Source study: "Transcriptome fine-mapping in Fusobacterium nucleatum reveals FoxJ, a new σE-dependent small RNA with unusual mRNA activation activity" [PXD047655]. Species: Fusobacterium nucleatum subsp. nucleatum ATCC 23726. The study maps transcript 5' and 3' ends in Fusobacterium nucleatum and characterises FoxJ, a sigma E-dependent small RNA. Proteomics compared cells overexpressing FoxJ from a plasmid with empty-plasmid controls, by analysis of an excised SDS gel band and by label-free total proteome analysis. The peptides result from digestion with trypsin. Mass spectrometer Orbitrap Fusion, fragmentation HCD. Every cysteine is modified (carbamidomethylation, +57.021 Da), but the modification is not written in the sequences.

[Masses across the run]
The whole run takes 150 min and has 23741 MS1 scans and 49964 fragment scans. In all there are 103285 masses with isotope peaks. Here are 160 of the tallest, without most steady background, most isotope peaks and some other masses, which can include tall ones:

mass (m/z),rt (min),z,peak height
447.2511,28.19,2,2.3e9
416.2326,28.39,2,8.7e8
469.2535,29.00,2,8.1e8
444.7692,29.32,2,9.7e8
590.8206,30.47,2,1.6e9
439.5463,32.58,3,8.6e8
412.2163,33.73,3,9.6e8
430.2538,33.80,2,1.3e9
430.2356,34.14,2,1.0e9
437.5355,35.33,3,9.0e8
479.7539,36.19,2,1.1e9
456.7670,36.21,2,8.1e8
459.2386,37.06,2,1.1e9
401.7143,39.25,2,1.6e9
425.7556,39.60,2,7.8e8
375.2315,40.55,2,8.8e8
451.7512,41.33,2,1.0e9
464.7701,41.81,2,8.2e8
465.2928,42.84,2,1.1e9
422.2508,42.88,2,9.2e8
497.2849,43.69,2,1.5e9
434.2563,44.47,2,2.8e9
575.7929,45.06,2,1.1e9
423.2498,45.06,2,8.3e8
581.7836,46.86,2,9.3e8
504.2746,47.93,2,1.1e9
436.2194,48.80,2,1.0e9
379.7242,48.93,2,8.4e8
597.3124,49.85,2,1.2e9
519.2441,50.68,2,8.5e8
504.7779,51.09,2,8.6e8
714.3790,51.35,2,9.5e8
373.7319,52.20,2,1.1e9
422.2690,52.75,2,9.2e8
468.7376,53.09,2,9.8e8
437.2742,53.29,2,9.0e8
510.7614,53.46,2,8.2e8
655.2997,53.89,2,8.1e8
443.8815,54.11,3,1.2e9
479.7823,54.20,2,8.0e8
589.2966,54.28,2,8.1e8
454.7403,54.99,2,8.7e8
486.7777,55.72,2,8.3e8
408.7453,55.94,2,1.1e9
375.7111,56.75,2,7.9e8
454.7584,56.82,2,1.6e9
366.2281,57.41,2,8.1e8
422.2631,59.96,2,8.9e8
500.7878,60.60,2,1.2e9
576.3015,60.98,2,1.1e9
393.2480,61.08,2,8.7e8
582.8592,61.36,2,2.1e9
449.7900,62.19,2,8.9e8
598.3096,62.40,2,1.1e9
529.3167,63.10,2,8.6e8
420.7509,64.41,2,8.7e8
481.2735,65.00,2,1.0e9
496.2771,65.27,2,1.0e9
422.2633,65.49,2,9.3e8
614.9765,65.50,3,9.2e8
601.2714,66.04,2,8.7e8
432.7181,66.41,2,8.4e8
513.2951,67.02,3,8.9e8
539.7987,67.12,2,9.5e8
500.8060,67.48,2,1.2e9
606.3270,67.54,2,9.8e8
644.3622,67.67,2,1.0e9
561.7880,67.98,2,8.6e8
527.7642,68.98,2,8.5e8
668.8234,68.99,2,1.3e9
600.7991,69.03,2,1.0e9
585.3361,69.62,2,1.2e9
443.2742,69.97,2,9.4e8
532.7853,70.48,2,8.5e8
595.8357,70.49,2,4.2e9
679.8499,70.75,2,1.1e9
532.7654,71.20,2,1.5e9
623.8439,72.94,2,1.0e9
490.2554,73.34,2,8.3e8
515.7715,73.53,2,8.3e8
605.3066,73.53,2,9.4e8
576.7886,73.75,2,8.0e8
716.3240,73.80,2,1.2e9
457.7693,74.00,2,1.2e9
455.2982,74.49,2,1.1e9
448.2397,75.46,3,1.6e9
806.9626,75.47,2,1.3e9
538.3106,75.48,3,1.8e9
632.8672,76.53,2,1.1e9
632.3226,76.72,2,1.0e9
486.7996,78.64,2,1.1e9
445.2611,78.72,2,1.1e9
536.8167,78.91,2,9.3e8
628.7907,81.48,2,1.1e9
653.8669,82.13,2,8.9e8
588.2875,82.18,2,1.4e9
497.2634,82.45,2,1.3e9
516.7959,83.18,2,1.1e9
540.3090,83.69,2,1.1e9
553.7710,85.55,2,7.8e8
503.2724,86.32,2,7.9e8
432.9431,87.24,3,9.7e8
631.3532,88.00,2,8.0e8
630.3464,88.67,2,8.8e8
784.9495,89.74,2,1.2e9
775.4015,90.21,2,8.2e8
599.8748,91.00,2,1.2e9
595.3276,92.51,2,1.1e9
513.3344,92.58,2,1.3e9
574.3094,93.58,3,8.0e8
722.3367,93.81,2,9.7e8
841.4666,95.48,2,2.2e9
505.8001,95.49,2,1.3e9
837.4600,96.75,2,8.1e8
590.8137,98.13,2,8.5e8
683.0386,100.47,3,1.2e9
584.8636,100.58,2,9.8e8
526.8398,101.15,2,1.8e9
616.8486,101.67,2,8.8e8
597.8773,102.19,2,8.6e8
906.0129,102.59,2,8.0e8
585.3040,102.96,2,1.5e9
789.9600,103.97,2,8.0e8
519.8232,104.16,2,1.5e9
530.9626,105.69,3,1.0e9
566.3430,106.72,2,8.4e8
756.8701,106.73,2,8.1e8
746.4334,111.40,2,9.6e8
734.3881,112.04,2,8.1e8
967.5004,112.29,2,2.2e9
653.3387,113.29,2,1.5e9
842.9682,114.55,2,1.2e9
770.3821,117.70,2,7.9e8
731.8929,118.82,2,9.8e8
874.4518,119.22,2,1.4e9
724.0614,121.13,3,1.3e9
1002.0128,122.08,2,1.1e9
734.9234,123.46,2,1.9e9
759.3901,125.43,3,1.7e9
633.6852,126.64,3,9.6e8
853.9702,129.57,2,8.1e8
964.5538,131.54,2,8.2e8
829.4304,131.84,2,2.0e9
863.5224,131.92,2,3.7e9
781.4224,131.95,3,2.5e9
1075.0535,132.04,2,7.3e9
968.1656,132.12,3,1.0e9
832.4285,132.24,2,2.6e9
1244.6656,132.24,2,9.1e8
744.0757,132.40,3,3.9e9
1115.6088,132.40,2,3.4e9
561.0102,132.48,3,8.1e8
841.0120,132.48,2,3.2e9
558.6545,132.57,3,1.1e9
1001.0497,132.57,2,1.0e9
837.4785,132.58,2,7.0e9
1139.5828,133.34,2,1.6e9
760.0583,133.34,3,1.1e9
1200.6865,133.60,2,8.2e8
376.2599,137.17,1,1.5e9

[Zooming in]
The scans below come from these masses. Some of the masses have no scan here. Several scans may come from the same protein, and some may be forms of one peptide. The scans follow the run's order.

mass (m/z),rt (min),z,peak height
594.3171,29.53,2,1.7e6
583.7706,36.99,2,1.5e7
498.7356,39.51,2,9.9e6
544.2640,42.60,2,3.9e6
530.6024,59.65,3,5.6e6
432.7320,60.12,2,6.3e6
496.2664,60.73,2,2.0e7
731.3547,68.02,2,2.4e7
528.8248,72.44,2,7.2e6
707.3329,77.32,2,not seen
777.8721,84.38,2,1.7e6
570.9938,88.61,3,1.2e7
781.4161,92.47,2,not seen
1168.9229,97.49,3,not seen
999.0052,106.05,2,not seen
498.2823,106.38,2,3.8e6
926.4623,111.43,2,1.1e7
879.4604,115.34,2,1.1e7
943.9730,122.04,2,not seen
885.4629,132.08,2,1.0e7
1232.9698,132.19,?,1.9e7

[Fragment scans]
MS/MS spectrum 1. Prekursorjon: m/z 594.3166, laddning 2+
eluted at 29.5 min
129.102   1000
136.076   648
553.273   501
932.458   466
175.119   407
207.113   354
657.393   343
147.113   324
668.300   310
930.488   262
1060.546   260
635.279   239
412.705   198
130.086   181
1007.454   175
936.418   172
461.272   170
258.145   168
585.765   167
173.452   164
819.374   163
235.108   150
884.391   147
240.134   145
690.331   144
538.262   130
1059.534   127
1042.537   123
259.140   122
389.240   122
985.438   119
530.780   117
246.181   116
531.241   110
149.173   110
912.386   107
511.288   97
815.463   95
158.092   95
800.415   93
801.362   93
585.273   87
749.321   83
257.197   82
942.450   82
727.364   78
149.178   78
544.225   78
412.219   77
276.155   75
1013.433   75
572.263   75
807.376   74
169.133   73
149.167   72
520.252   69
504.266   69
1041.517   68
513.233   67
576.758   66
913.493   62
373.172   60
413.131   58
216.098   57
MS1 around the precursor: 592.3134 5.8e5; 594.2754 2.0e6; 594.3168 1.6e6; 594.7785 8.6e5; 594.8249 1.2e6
Annotated peaks: 147.113 = y1 +K, 246.181 = y2 +V, 461.272 = y4 +SQ, 657.393 = y6 +PV, 815.463 = y8 +GT, 930.488 = y9 +D, 1059.534 = y10 +E, 258.145 = b2 +KE, 373.172 = b3 +D, 531.241 = b5 +GT, 727.364 = b7 +PV, 942.450 = b9 +SQ, 1041.517 = b10 +V, 129.102 = y1-H2O, 130.086 = y1-NH3, 240.134 = b2-H2O, 513.233 = b5-H2O, 412.219 = internal-PVSQ, 511.288 = internal-PVSQV
Sequence: KEDGTPVSQVK
ID confidence: confident, 99%
Not ruled out: n/a
From: DUF1456 domain-containing protein (HMPREF0397_0584, D5RBJ9)

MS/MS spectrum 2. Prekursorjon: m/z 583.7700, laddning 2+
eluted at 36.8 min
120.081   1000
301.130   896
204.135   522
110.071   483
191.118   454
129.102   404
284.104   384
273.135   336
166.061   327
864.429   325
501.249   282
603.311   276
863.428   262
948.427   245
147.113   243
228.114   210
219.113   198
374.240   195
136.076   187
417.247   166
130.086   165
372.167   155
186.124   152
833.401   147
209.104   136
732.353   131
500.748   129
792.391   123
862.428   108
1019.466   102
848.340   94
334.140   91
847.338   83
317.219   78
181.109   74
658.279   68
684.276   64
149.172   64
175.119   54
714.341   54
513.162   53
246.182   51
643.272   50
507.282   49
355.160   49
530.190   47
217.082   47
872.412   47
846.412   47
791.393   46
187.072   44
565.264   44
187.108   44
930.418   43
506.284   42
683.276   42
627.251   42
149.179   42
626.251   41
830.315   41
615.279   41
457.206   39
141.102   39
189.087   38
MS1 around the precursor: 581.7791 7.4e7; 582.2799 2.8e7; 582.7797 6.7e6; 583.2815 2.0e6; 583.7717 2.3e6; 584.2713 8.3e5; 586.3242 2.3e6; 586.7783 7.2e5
Annotated peaks: 147.113 = y1 +K, 246.182 = y2 +V, 417.247 = y4 +GN, 603.311 = y6 +GE, 732.353 = y7 +E, 833.401 = y8 +T, 948.427 = y9 +D, 1019.466 = y10 +A, 219.113 = b2 +FA, 334.140 = b3 +D, 129.102 = y1-H2O, 130.086 = y1-NH3, 714.341 = y7-H2O, 930.418 = y9-H2O, 191.118 = a2, 120.081 = imm(F)
Sequence: FADTEGEGNVK
ID confidence: confident, 99%
Not ruled out: n/a
From: Ribonucleoside-diphosphate reductase subunit beta (nrdB, D5RET1)

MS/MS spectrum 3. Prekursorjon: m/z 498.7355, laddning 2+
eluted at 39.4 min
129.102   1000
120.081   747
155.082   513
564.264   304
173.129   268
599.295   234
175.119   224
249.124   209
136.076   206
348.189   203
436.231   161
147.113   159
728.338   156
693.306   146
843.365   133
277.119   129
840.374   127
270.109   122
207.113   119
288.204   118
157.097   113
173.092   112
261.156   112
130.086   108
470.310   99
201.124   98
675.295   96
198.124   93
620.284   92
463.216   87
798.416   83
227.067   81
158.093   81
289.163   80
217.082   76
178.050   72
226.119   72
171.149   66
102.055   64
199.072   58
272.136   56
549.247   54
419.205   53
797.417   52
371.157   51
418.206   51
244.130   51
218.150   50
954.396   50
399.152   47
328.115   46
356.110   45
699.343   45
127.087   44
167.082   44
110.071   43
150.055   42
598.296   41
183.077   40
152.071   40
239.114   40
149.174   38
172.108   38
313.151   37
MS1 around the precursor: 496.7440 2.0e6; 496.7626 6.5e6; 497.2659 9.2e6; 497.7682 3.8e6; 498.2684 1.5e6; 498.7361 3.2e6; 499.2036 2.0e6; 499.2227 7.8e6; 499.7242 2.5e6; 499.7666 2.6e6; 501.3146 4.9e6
Annotated peaks: 147.113 = y1 +K, 261.156 = y2 +N, 348.189 = y3 +S, 463.216 = y4 +D, 564.264 = y5 +T, 693.306 = y6 +E, 840.374 = y7 +F, 157.097 = b2 +GV, 130.086 = y1-NH3, 244.130 = y2-NH3, 675.295 = y6-H2O, 129.102 = a2, 199.072 = internal-TD-H2O, 217.082 = internal-TD, 249.124 = internal-FE-CO, 277.119 = internal-FE, 102.055 = imm(E), 120.081 = imm(F)
Sequence: GVFETDSNK
ID confidence: confident, 99%
Not ruled out: n/a
From: GTP cyclohydrolase 1 (folE, Q8RH43)

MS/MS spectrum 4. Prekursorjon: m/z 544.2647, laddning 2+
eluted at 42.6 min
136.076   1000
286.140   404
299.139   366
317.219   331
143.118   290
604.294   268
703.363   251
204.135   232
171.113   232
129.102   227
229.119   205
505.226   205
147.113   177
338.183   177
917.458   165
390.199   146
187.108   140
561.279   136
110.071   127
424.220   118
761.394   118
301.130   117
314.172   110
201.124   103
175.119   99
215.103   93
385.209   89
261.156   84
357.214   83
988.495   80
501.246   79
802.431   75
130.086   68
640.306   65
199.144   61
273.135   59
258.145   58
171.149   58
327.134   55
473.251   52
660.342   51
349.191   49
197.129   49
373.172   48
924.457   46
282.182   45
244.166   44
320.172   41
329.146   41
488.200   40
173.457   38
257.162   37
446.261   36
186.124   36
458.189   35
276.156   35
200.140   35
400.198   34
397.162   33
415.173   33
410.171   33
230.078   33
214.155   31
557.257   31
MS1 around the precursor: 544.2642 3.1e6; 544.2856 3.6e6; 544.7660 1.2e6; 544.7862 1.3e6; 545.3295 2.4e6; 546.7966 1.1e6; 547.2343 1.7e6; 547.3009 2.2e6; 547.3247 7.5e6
Annotated peaks: 147.113 = y1 +K, 261.156 = y2 +N, 424.220 = y3 +Y, 561.279 = y4 +H, 660.342 = y5 +V, 761.394 = y6 +T, 924.457 = y7 +Y, 327.134 = b2 +YY, 129.102 = y1-H2O, 130.086 = y1-NH3, 410.171 = b3-H2O, 299.139 = a2, 320.172 = internal-TVH-H2O, 338.183 = internal-TVH, 400.198 = internal-VHY, 415.173 = internal-HYN, 501.246 = internal-YTVH, 110.071 = imm(H), 136.076 = imm(Y)
Sequence: YYTVHYNK
ID confidence: confident, 99%
Not ruled out: n/a
From: Outer membrane autotransporter barrel domain protein (HMPREF0397_2102, D5RFW7)
Probably mixed in: VADVVVDNEK (2+), giving 171.113 = b2, 276.156 = y2, 286.140 = b3, 385.209 = b4, 390.199 = y3, 505.226 = y4, 604.294 = y5, 703.363 = y6, 802.431 = y7, 917.458 = y8, 988.495 = y9

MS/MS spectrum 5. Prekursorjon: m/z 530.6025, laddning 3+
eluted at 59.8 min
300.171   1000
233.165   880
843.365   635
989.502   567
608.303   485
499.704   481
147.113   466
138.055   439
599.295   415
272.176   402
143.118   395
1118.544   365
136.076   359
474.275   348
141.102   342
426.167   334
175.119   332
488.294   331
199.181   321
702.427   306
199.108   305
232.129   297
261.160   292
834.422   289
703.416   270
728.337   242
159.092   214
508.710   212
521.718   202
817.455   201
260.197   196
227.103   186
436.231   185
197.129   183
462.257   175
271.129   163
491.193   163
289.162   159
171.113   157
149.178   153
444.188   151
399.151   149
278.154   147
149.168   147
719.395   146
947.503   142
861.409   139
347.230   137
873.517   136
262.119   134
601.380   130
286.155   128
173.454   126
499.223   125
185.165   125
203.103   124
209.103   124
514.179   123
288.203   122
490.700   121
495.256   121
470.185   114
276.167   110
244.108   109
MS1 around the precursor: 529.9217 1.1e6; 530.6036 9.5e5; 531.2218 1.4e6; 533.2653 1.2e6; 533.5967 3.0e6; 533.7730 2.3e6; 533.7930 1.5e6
Annotated peaks: 147.113 = y1 +K, 488.294 = y4 +NAR, 601.380 = y5 +L, 702.427 = y6 +T, 817.455 = y7 +D, 989.502 = y9 +GD, 495.256 = y9++, 1118.544 = y10 +E, 608.303 = y11++ +P, 261.160 = b2 +LF, 599.295 = y11-H2O++, 233.165 = a2, 399.151 = internal-PEGD, 514.179 = internal-PEGDD
Sequence: LFNPEGDDTLNARK
ID confidence: confident, 99%
Not ruled out: n/a
From: Ribonucleoside-diphosphate reductase subunit beta (nrdB, D5RET1)
Probably mixed in: AM[Oxidation]DEYFGGR (2+), giving 175.119 = y1, 289.162 = y3, 436.231 = y4, 728.337 = y6, 843.365 = y7

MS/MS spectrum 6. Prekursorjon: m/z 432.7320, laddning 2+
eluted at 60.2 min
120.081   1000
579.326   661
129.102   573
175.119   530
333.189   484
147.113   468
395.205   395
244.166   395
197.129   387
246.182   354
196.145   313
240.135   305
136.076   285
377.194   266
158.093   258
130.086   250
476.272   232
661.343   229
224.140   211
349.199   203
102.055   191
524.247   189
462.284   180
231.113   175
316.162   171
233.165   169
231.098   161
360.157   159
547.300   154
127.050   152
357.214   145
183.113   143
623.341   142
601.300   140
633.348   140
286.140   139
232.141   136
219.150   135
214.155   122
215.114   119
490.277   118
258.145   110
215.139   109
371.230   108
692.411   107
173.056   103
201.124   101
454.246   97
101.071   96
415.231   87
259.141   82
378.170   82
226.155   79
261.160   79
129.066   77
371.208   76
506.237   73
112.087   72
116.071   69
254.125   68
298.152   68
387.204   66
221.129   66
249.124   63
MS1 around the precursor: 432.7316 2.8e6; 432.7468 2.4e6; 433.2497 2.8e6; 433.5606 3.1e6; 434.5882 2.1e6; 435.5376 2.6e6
Annotated peaks: 175.119 = y1 +R, 333.189 = y3 +GT, 579.326 = y5 +FV, 692.411 = y6 +L, 173.056 = b2 +GD, 286.140 = b3 +L, 158.093 = y1-NH3, 259.141 = y2-NH3, 316.162 = y3-NH3, 415.231 = y4-NH3, 258.145 = a3, 112.087 = imm(R-NH3), 120.081 = imm(F)
Sequence: GDLFVGTR
ID confidence: possible, 55%
Not ruled out: another sequence or form - possible, 45%
From: Outer membrane autotransporter barrel domain protein (HMPREF0397_2102, D5RFW7), if the peptide is right
Probably mixed in: RGYIGNLEYGR (3+), giving 232.141 = y2, 377.194 = b3, 395.205 = y3, 490.277 = b4, 524.247 = y4, 547.300 = b5, 661.343 = b6

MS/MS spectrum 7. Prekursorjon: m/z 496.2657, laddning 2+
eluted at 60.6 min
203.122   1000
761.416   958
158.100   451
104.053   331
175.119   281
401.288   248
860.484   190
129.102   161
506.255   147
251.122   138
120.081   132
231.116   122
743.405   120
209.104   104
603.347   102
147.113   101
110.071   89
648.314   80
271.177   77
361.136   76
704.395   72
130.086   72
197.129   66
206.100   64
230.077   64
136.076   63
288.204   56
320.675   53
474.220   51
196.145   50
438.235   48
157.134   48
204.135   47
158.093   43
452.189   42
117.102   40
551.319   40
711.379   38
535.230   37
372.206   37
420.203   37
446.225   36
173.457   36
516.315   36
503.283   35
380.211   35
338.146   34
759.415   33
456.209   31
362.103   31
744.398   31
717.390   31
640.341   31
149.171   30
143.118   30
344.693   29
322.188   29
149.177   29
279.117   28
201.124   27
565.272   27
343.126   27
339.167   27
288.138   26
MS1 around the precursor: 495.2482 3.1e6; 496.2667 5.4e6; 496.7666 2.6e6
Annotated peaks: 175.119 = y1 +R, 288.204 = y2 +I, 401.288 = y3 +I, 516.315 = y4 +D, 603.347 = y5 +S, 704.395 = y6 +T, 761.416 = y7 +G, 860.484 = y8 +V, 231.116 = b2 +MV, 288.138 = b3 +G, 158.093 = y1-NH3, 271.177 = y2-NH3, 743.405 = y7-H2O, 372.206 = y7-H2O++, 203.122 = a2, 361.136 = internal-GTSD, 104.053 = imm(M)
Sequence: MVGTSDIIR
ID confidence: confident, 99%
Not ruled out: n/a
From: Ribonucleoside-diphosphate reductase subunit beta (nrdB, D5RET1)

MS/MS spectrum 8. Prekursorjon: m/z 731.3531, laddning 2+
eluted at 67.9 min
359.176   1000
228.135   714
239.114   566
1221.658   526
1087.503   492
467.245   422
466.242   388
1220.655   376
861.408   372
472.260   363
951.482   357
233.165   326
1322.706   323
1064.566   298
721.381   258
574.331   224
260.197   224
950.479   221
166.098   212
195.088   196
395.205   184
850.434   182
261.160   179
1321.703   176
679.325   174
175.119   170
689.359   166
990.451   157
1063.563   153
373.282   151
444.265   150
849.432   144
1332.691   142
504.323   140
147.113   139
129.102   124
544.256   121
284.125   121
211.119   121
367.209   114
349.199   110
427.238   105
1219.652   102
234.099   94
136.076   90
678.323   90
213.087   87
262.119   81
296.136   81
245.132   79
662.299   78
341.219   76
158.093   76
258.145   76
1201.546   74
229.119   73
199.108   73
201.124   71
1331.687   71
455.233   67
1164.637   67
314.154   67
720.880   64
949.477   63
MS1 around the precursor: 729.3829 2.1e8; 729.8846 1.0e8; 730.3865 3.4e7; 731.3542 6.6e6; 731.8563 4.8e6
Relative to scan 5, this peptide measures about 128.09 Da lighter. Shared peaks include that scan's b2. Moved by the same mass, divided by the ion's charge: scan 5's y6 to 574.331 (y5 here), y7 to 689.359 (y6 here), y9 to 861.408 (y8 here), y10 to 990.451 (y9 here), y11++ to 544.256 (y10++ here).
Annotated peaks: 175.119 = y1 +R, 574.331 = y5, 689.359 = y6 +D, 861.408 = y8 +GD, 990.451 = y9 +E, 1087.503 = y10 +P, 544.256 = y10++, 1201.546 = y11 +N, 261.160 = b2 +LF, 472.260 = b4 +NP, 158.093 = y1-NH3, 455.233 = b4-NH3, 233.165 = a2, 444.265 = a4, 284.125 = internal-PEG
Sequence: LFNPEGDDTLNAR
ID confidence: confident, 99%
Not ruled out: n/a
From: Ribonucleoside-diphosphate reductase subunit beta (nrdB, D5RET1)

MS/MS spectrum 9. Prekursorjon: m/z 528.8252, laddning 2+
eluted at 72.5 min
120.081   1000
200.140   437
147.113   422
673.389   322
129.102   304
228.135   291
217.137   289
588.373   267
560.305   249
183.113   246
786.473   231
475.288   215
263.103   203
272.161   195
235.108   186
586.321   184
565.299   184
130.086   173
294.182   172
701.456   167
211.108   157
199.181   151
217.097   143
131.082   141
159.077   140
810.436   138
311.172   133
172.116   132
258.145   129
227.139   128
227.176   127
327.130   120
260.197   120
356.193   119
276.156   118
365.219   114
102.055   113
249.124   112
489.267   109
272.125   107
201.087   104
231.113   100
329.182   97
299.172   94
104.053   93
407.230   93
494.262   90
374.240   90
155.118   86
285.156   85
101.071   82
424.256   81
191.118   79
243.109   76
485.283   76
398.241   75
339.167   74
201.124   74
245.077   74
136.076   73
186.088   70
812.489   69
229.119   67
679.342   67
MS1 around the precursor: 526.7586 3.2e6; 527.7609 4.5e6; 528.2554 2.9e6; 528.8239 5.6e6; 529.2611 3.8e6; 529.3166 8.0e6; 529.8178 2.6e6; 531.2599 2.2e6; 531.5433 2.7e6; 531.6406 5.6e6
Annotated peaks: 147.113 = y1 +K, 260.197 = y2 +I, 475.288 = y4 +NT, 588.373 = y5 +L, 701.456 = y6 +L, 228.135 = b2 +LN, 356.193 = b3 +Q, 129.102 = y1-H2O, 130.086 = y1-NH3, 812.489 = y7-NH3, 211.108 = b2-NH3, 339.167 = b3-NH3, 200.140 = a2, 311.172 = internal-LNT-H2O, 329.182 = internal-LNT, 101.071 = imm(Q)
Sequence: LNQLLNTIK
ID confidence: confident, 99%
Not ruled out: n/a
From: Transcriptional regulator, IclR family, C-terminal domain protein (HMPREF0397_0447, D5RB62)

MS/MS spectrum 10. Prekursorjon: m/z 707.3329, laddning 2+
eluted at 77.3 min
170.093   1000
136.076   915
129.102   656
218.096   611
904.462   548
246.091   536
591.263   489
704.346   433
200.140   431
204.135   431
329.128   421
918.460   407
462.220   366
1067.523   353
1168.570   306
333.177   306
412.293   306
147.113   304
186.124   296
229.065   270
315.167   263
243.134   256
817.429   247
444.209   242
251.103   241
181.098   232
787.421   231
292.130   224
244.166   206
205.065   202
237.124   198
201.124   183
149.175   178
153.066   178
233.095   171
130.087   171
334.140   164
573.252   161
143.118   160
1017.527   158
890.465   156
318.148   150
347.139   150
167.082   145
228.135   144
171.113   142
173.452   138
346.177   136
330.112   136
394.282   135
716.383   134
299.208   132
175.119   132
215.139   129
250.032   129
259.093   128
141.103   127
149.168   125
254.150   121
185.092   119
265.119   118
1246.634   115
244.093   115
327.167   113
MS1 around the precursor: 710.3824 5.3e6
Annotated peaks: 147.113 = y1 +K, 204.135 = y2 +G, 333.177 = y3 +E, 462.220 = y4 +E, 591.263 = y5 +E, 704.346 = y6 +L, 817.429 = y7 +L, 904.462 = y8 +S, 1067.523 = y9 +Y, 1168.570 = y10 +T, 246.091 = b2 +NM, 347.139 = b3 +T, 129.102 = y1-H2O, 130.087 = y1-NH3, 186.124 = y2-H2O, 315.167 = y3-H2O, 444.209 = y4-H2O, 573.252 = y5-H2O, 229.065 = b2-NH3, 329.128 = b3-H2O, 330.112 = b3-NH3, 218.096 = a2, 201.124 = internal-SL, 215.139 = internal-LE-CO, 233.095 = internal-MT, 237.124 = internal-TY-CO, 243.134 = internal-LE, 251.103 = internal-YS, 259.093 = internal-EE, 265.119 = internal-TY, 136.076 = imm(Y)
Sequence: NMTYSLLEEEGK
ID confidence: confident, 99%
Not ruled out: n/a
From: Outer membrane autotransporter barrel domain protein (HMPREF0397_2102, D5RFW7)

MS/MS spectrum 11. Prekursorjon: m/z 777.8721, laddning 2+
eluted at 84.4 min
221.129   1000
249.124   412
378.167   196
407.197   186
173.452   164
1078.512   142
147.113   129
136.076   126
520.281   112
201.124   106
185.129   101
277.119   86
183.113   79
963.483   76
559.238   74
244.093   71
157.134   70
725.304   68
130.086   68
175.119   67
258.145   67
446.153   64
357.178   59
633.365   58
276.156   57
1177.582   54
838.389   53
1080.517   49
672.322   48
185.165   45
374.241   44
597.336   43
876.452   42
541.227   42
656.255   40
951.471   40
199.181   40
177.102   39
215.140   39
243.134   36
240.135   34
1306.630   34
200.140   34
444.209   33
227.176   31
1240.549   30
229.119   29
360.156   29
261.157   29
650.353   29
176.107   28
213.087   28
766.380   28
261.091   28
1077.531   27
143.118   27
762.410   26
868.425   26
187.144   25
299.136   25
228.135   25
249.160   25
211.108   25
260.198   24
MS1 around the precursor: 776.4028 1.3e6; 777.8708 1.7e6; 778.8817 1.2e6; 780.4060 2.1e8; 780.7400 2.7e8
Annotated peaks: 147.113 = y1 +K, 276.156 = y2 +E, 407.197 = y3 +M, 520.281 = y4 +I, 633.365 = y5 +L, 762.410 = y6 +E, 876.452 = y7 +N, 963.483 = y8 +S, 1078.512 = y9 +N[Deamidated], 1177.582 = y10 +V, 1306.630 = y11 +E, 249.124 = b2 +TF, 378.167 = b3 +E, 130.086 = y1-NH3, 258.145 = y2-H2O, 360.156 = b3-H2O, 221.129 = a2, 199.181 = internal-LI-CO, 201.124 = internal-EV-CO, 211.108 = internal-EV-H2O, 215.140 = internal-EL-CO, 227.176 = internal-LI, 229.119 = internal-EV, 243.134 = internal-EL, 244.093 = internal-NE, 261.091 = internal-ME, 277.119 = internal-FE, 357.178 = internal-NEL, 444.209 = internal-SNEL, 446.153 = internal-N[Deamidated]SNE
Sequence: TFEVN[Deamidated]SNELIMEK
ID confidence: confident, 99%
Not ruled out: n/a
From: GTP cyclohydrolase 1 (folE, Q8RH43)

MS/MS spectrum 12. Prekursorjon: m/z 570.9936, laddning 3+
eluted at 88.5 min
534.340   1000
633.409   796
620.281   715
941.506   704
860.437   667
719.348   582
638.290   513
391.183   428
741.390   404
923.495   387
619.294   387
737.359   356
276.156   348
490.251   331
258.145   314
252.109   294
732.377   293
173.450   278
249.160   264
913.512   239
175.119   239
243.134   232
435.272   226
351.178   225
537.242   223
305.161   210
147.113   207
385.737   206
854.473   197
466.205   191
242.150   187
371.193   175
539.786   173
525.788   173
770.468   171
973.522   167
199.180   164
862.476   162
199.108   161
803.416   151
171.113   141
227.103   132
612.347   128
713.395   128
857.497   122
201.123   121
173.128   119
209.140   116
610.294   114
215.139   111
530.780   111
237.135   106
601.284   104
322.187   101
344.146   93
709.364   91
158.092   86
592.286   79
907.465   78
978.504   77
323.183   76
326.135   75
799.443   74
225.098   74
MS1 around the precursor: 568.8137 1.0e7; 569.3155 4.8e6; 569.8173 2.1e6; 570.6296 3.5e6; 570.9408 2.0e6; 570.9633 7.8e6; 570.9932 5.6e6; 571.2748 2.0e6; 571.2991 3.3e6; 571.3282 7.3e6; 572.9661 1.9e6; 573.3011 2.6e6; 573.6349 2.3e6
Annotated peaks: 175.119 = y1 +R, 322.187 = y2 +F, 435.272 = y3 +L, 534.340 = y4 +V, 633.409 = y5 +V, 770.468 = y6 +H, 385.737 = y6++, 857.497 = y7 +S, 799.443 = y13++, 612.347 = b5, 741.390 = b6 +E, 854.473 = b7 +L, 941.506 = b8 +S, 539.786 = b9++ +H, 158.092 = y1-NH3, 305.161 = y2-NH3, 923.495 = b8-H2O, 530.780 = b9-H2O++, 199.180 = a2, 713.395 = a6, 913.512 = a8
Sequence: LINRDELSHVVLFR
ID confidence: confident, 99%
Not ruled out: n/a
From: Ribonucleoside-diphosphate reductase subunit beta (nrdB, D5RET1)
Probably mixed in: GGHVDATVLGALEVDEK (3+), giving 147.113 = y1, 252.109 = b3, 276.156 = y2, 351.178 = b4, 391.183 = y3, 466.205 = b5, 490.251 = y4, 537.242 = b6, 619.294 = y5, 638.290 = b7, 732.377 = y6, 737.359 = b8, 803.416 = y7, 860.437 = y8, 907.465 = b10, 973.522 = y9, 978.504 = b11

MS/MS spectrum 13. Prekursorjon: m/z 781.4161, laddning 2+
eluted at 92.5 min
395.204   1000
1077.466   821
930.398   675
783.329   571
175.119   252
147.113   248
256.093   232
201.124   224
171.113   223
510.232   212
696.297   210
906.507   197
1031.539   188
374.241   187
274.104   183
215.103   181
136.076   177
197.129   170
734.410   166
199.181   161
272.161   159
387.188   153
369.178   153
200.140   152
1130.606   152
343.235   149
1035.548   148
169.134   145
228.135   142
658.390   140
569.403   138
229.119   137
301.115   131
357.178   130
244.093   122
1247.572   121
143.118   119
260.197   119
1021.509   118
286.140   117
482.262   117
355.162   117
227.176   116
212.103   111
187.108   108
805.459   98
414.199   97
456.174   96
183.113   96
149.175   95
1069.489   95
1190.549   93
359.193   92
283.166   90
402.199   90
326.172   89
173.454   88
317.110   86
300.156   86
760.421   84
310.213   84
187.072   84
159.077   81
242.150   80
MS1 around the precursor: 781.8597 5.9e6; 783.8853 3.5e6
Annotated peaks: 147.113 = y1 +K, 260.197 = y2 +I, 374.241 = y3 +N, 658.390 = y6 +GNI, 805.459 = y7 +F, 906.507 = y8 +T, 1035.548 = y9 +E, 171.113 = b2 +LG, 300.156 = b3 +E, 414.199 = b4 +N, 143.118 = a2, 272.161 = a3
Sequence: LGENLETFGNINIK
ID confidence: confident, 99%
Not ruled out: n/a
From: Outer membrane autotransporter barrel domain protein (HMPREF0397_2102, D5RFW7)

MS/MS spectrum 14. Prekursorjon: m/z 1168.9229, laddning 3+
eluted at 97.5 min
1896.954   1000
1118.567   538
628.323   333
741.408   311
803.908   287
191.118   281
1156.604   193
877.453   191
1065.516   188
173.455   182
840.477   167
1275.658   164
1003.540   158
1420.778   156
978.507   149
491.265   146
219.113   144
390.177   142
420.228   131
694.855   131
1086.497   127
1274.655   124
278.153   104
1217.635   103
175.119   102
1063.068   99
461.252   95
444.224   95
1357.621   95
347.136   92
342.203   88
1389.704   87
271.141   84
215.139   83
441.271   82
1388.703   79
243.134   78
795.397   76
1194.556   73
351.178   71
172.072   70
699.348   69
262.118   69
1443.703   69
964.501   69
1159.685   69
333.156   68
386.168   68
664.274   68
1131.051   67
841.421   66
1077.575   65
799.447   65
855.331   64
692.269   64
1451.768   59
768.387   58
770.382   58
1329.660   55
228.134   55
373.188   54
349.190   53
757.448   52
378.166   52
Annotated peaks: none made
Sequence: no confident match

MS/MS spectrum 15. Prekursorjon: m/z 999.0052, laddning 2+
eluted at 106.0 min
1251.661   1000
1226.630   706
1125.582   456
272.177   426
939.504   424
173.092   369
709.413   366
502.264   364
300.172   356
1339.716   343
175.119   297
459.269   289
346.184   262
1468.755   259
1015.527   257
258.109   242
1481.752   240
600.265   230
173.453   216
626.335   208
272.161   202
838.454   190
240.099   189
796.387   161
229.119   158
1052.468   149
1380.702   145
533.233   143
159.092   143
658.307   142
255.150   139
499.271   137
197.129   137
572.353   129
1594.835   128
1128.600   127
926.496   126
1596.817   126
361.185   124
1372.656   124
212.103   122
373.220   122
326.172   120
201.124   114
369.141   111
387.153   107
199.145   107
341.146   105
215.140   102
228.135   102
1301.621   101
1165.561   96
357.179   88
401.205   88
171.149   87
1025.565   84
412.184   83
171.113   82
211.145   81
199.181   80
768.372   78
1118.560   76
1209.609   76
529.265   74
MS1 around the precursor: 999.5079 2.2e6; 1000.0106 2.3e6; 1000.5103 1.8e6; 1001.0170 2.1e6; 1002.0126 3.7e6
Annotated peaks: 175.119 = y1 +R, 346.184 = y3 +GN, 459.269 = y4 +I, 572.353 = y5 +I, 709.413 = y6 +H, 838.454 = y7 +E, 939.504 = y8 +T, 1125.582 = y9 +W, 1226.630 = y10 +T, 1339.716 = y11 +I, 1468.755 = y12 +E, 1596.817 = y13 +Q, 173.092 = b2 +TA, 272.161 = b3 +V, 401.205 = b4 +E, 529.265 = b5 +Q, 658.307 = b6 +E, 1209.609 = y10-NH3, 357.179 = internal-VEQ, 369.141 = internal-EQE-H2O, 387.153 = internal-EQE, 502.264 = internal-ITWT, 159.092 = imm(W)
Sequence: TAVEQEITWTEHIIGNR
ID confidence: confident, 99%
Not ruled out: n/a
From: Ribonucleoside-diphosphate reductase subunit beta (nrdB, D5RET1)

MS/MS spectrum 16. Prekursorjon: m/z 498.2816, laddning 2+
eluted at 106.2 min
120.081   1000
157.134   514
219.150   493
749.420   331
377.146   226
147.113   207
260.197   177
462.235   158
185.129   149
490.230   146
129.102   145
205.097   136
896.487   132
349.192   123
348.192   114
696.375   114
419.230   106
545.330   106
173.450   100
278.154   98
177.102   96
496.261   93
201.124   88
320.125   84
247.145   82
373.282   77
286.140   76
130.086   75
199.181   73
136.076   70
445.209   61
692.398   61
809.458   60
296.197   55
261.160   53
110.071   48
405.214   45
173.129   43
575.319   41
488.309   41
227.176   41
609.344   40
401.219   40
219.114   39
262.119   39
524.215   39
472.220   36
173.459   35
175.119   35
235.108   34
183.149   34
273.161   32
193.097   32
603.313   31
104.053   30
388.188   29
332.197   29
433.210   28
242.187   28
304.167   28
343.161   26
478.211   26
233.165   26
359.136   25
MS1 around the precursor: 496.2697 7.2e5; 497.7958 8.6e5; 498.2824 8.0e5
Annotated peaks: 147.113 = y1 +K, 260.197 = y2 +L, 373.282 = y3 +I, 488.309 = y4 +D, 545.330 = y5 +G, 692.398 = y6 +F, 749.420 = y7 +G, 896.487 = y8 +F, 247.145 = b2 +VF, 304.167 = b3 +G, 129.102 = y1-H2O, 130.086 = y1-NH3, 242.187 = y2-H2O, 219.150 = a2, 177.102 = internal-FG-CO, 199.181 = internal-IL-CO, 205.097 = internal-FG, 227.176 = internal-IL, 262.119 = internal-GFG, 286.140 = internal-GDI, 320.125 = internal-FGD, 377.146 = internal-GFGD, 433.210 = internal-FGDI, 120.081 = imm(F)
Sequence: VFGFGDILK
ID confidence: confident, 99%
Not ruled out: n/a
From: a variant or close relative of GTP cyclohydrolase 1 (folE, Q8RH43)

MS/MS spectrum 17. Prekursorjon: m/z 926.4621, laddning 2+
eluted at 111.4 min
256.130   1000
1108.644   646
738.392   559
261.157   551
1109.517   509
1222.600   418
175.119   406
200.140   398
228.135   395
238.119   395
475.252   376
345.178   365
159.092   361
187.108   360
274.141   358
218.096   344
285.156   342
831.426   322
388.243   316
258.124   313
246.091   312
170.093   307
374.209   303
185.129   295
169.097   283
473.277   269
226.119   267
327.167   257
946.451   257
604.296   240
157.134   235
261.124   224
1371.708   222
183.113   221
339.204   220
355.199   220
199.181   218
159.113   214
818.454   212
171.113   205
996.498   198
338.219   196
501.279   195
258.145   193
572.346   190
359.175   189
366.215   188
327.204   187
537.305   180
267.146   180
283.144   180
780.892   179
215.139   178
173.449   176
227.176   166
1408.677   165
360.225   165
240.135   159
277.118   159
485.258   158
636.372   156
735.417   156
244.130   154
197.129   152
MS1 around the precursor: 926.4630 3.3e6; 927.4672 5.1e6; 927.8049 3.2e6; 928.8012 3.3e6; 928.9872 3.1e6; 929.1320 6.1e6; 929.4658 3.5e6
Annotated peaks: 261.157 = y2 +NK, 360.225 = y3 +V, 475.252 = y4 +D, 604.296 = y5 +E, 831.426 = y7 +NL, 946.451 = y8 +D, 1109.517 = y9 +Y, 1222.600 = y10 +L, 1408.677 = y11 +W, 187.108 = b2 +VS, 274.141 = b3 +S, 244.130 = y2-NH3, 780.892 = y13-H2O++, 169.097 = b2-H2O, 256.130 = b3-H2O, 355.199 = b4-H2O, 159.113 = a2, 240.135 = internal-SVA-H2O, 258.145 = internal-SVA, 345.178 = internal-SSVA, 159.092 = imm(W)
Sequence: VSSVAWLYDNLEDVNK
ID confidence: confident, 98%
Not ruled out: n/a
From: ADP-ribosylglycohydrolase (HMPREF0397_0020, D5R9Y5)

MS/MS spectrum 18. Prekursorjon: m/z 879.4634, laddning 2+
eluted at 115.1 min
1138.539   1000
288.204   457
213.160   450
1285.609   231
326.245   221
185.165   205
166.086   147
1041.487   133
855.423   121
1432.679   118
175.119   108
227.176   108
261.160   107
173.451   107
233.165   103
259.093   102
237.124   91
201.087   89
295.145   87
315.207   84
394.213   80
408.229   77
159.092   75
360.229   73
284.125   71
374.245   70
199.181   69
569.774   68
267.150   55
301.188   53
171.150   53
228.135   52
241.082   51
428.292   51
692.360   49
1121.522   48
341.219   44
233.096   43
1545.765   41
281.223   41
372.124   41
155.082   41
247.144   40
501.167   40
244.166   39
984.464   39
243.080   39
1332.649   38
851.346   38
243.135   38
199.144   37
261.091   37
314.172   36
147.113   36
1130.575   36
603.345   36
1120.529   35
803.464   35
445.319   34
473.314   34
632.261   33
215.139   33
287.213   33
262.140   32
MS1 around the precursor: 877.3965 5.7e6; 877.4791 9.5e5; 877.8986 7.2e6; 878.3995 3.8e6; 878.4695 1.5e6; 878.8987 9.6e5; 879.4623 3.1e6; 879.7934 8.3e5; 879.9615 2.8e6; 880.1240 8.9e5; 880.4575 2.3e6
Annotated peaks: 175.119 = y1 +R, 288.204 = y2 +L, 692.360 = y6, 855.423 = y7 +Y, 984.464 = y8 +E, 1041.487 = y9 +G, 1138.539 = y10 +P, 569.774 = y10++, 1285.609 = y11 +F, 1432.679 = y12 +F, 1545.765 = y13 +L, 213.160 = b2 +VL, 326.245 = b3 +L, 473.314 = b4 +F, 1120.529 = y10-H2O, 1121.522 = y10-NH3, 185.165 = a2, 445.319 = a4, 155.082 = internal-PG, 199.181 = internal-LL-CO, 227.176 = internal-LL, 233.165 = internal-LF-CO, 261.160 = internal-LF, 267.150 = internal-FF-CO, 284.125 = internal-PGE, 295.145 = internal-FF, 374.245 = internal-LLF, 408.229 = internal-LFF
Sequence: VLLFFPGEYTSTDLR
ID confidence: confident, 99%
Not ruled out: n/a
From: DUF1788 domain-containing protein (HMPREF0397_1324, D5RDN9)

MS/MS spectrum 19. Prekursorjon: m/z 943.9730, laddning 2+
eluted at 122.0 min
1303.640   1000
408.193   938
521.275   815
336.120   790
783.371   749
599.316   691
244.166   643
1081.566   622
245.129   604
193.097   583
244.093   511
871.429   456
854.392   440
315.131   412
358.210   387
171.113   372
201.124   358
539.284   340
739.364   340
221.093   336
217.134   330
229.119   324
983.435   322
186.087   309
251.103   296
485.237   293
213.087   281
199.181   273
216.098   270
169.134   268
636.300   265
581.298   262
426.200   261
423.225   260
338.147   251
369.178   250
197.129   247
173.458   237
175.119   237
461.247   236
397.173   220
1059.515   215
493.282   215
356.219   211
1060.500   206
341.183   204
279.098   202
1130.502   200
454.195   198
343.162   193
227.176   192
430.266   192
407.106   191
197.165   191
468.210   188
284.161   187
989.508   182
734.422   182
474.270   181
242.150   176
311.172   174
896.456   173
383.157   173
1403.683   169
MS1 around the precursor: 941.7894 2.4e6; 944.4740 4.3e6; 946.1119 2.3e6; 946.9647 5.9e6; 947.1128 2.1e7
Annotated peaks: 244.166 = y2 +PK, 358.210 = y3 +N, 521.275 = y4 +Y, 636.300 = y5 +D, 783.371 = y6 +F, 896.456 = y7 +I, 1059.515 = y8 +Y, 1303.640 = y10 +PF, 171.113 = b2 +GL, 242.150 = b3 +A, 485.237 = b5 +NE, 341.183 = y3-NH3, 468.210 = b5-NH3, 315.131 = internal-ANE, 343.162 = internal-NEV, 408.193 = internal-PFY
Sequence: GLANEVPFYIFDYNPK
ID confidence: confident, 99%
Not ruled out: n/a
From: DUF1788 domain-containing protein (HMPREF0397_1324, D5RDN9)

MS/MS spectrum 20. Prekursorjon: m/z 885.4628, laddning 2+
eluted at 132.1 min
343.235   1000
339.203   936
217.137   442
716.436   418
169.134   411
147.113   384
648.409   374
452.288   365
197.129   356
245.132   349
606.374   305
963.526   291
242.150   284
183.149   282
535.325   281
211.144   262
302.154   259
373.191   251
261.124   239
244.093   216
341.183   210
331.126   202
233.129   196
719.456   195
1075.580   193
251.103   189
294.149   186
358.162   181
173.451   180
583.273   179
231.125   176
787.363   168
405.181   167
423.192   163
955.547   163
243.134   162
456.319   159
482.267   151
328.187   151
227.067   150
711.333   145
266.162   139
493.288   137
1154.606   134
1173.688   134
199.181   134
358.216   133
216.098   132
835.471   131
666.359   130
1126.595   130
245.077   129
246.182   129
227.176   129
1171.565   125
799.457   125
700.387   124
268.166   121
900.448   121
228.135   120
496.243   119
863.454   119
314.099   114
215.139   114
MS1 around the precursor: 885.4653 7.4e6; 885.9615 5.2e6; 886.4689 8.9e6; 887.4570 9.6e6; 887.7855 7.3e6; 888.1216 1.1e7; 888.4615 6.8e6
Annotated peaks: 147.113 = y1 +K, 496.243 = y4 +YEG, 787.363 = y7 +GSF, 900.448 = y8 +I, 1171.565 = y11 +GDV, 245.132 = b2 +MI, 302.154 = b3 +G, 373.191 = b4 +A, 217.137 = a2
Sequence: MIGAIIGDVIGSFYEGK
ID confidence: confident, 98%
Not ruled out: n/a
From: ADP-ribosylglycohydrolase (HMPREF0397_0020, D5R9Y5)

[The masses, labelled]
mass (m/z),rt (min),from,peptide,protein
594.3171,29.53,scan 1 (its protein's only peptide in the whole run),KEDGTPVSQVK,DUF1456 domain-containing protein (D5RBJ9) (rests on one peptide)
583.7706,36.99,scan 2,FADTEGEGNVK,nrdB
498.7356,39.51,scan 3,GVFETDSNK,folE
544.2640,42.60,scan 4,YYTVHYNK,Outer membrane autotransporter barrel domain protein (D5RFW7)
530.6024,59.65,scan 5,LFNPEGDDTLNARK,nrdB
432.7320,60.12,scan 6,GDLFVGTR (uncertain),"Outer membrane autotransporter barrel domain protein (D5RFW7), if the peptide is right"
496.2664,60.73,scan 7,MVGTSDIIR,nrdB
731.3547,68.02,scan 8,LFNPEGDDTLNAR,nrdB
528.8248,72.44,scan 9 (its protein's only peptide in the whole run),LNQLLNTIK,"Transcriptional regulator, IclR family, C-terminal domain protein (D5RB62) (rests on one peptide)"
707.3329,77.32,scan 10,NMTYSLLEEEGK,Outer membrane autotransporter barrel domain protein (D5RFW7)
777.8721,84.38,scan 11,TFEVN[Deamidated]SNELIMEK,folE
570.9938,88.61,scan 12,LINRDELSHVVLFR,nrdB
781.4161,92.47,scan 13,LGENLETFGNINIK,Outer membrane autotransporter barrel domain protein (D5RFW7)
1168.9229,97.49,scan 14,not assigned,-
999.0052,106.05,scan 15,TAVEQEITWTEHIIGNR,nrdB
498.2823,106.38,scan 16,VFGFGDILK,a variant or close relative of folE
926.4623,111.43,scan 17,VSSVAWLYDNLEDVNK,ADP-ribosylglycohydrolase (D5R9Y5)
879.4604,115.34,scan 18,VLLFFPGEYTSTDLR,DUF1788 domain-containing protein (D5RDN9)
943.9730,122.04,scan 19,GLANEVPFYIFDYNPK,DUF1788 domain-containing protein (D5RDN9)
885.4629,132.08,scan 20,MIGAIIGDVIGSFYEGK,ADP-ribosylglycohydrolase (D5R9Y5)
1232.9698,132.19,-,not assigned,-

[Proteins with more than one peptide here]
- Scans 2, 5, 7, 8, 12 and 15: 6 peptides of Ribonucleoside-diphosphate reductase subunit beta (nrdB, D5RET1). These scans cover residues 10-23, 208-230, 255-271 and 315-325 of its 348 residues.
- Scans 3, 11 and 16: 3 peptides of GTP cyclohydrolase 1 (folE, Q8RH43) or of its close relatives.
- Scans 4, 10 and 13: 3 peptides of Outer membrane autotransporter barrel domain protein (HMPREF0397_2102, D5RFW7). These scans cover residues 33-46, 256-263 and 321-332 of its 649 residues. Scan 6 may belong here too.
- Scans 17 and 20: 2 peptides of ADP-ribosylglycohydrolase (HMPREF0397_0020, D5R9Y5). These scans cover residues 1-17 and 108-123 of its 287 residues.
- Scans 18 and 19: 2 peptides of DUF1788 domain-containing protein (HMPREF0397_1324, D5RDN9). These scans cover residues 26-41 and 157-171 of its 186 residues.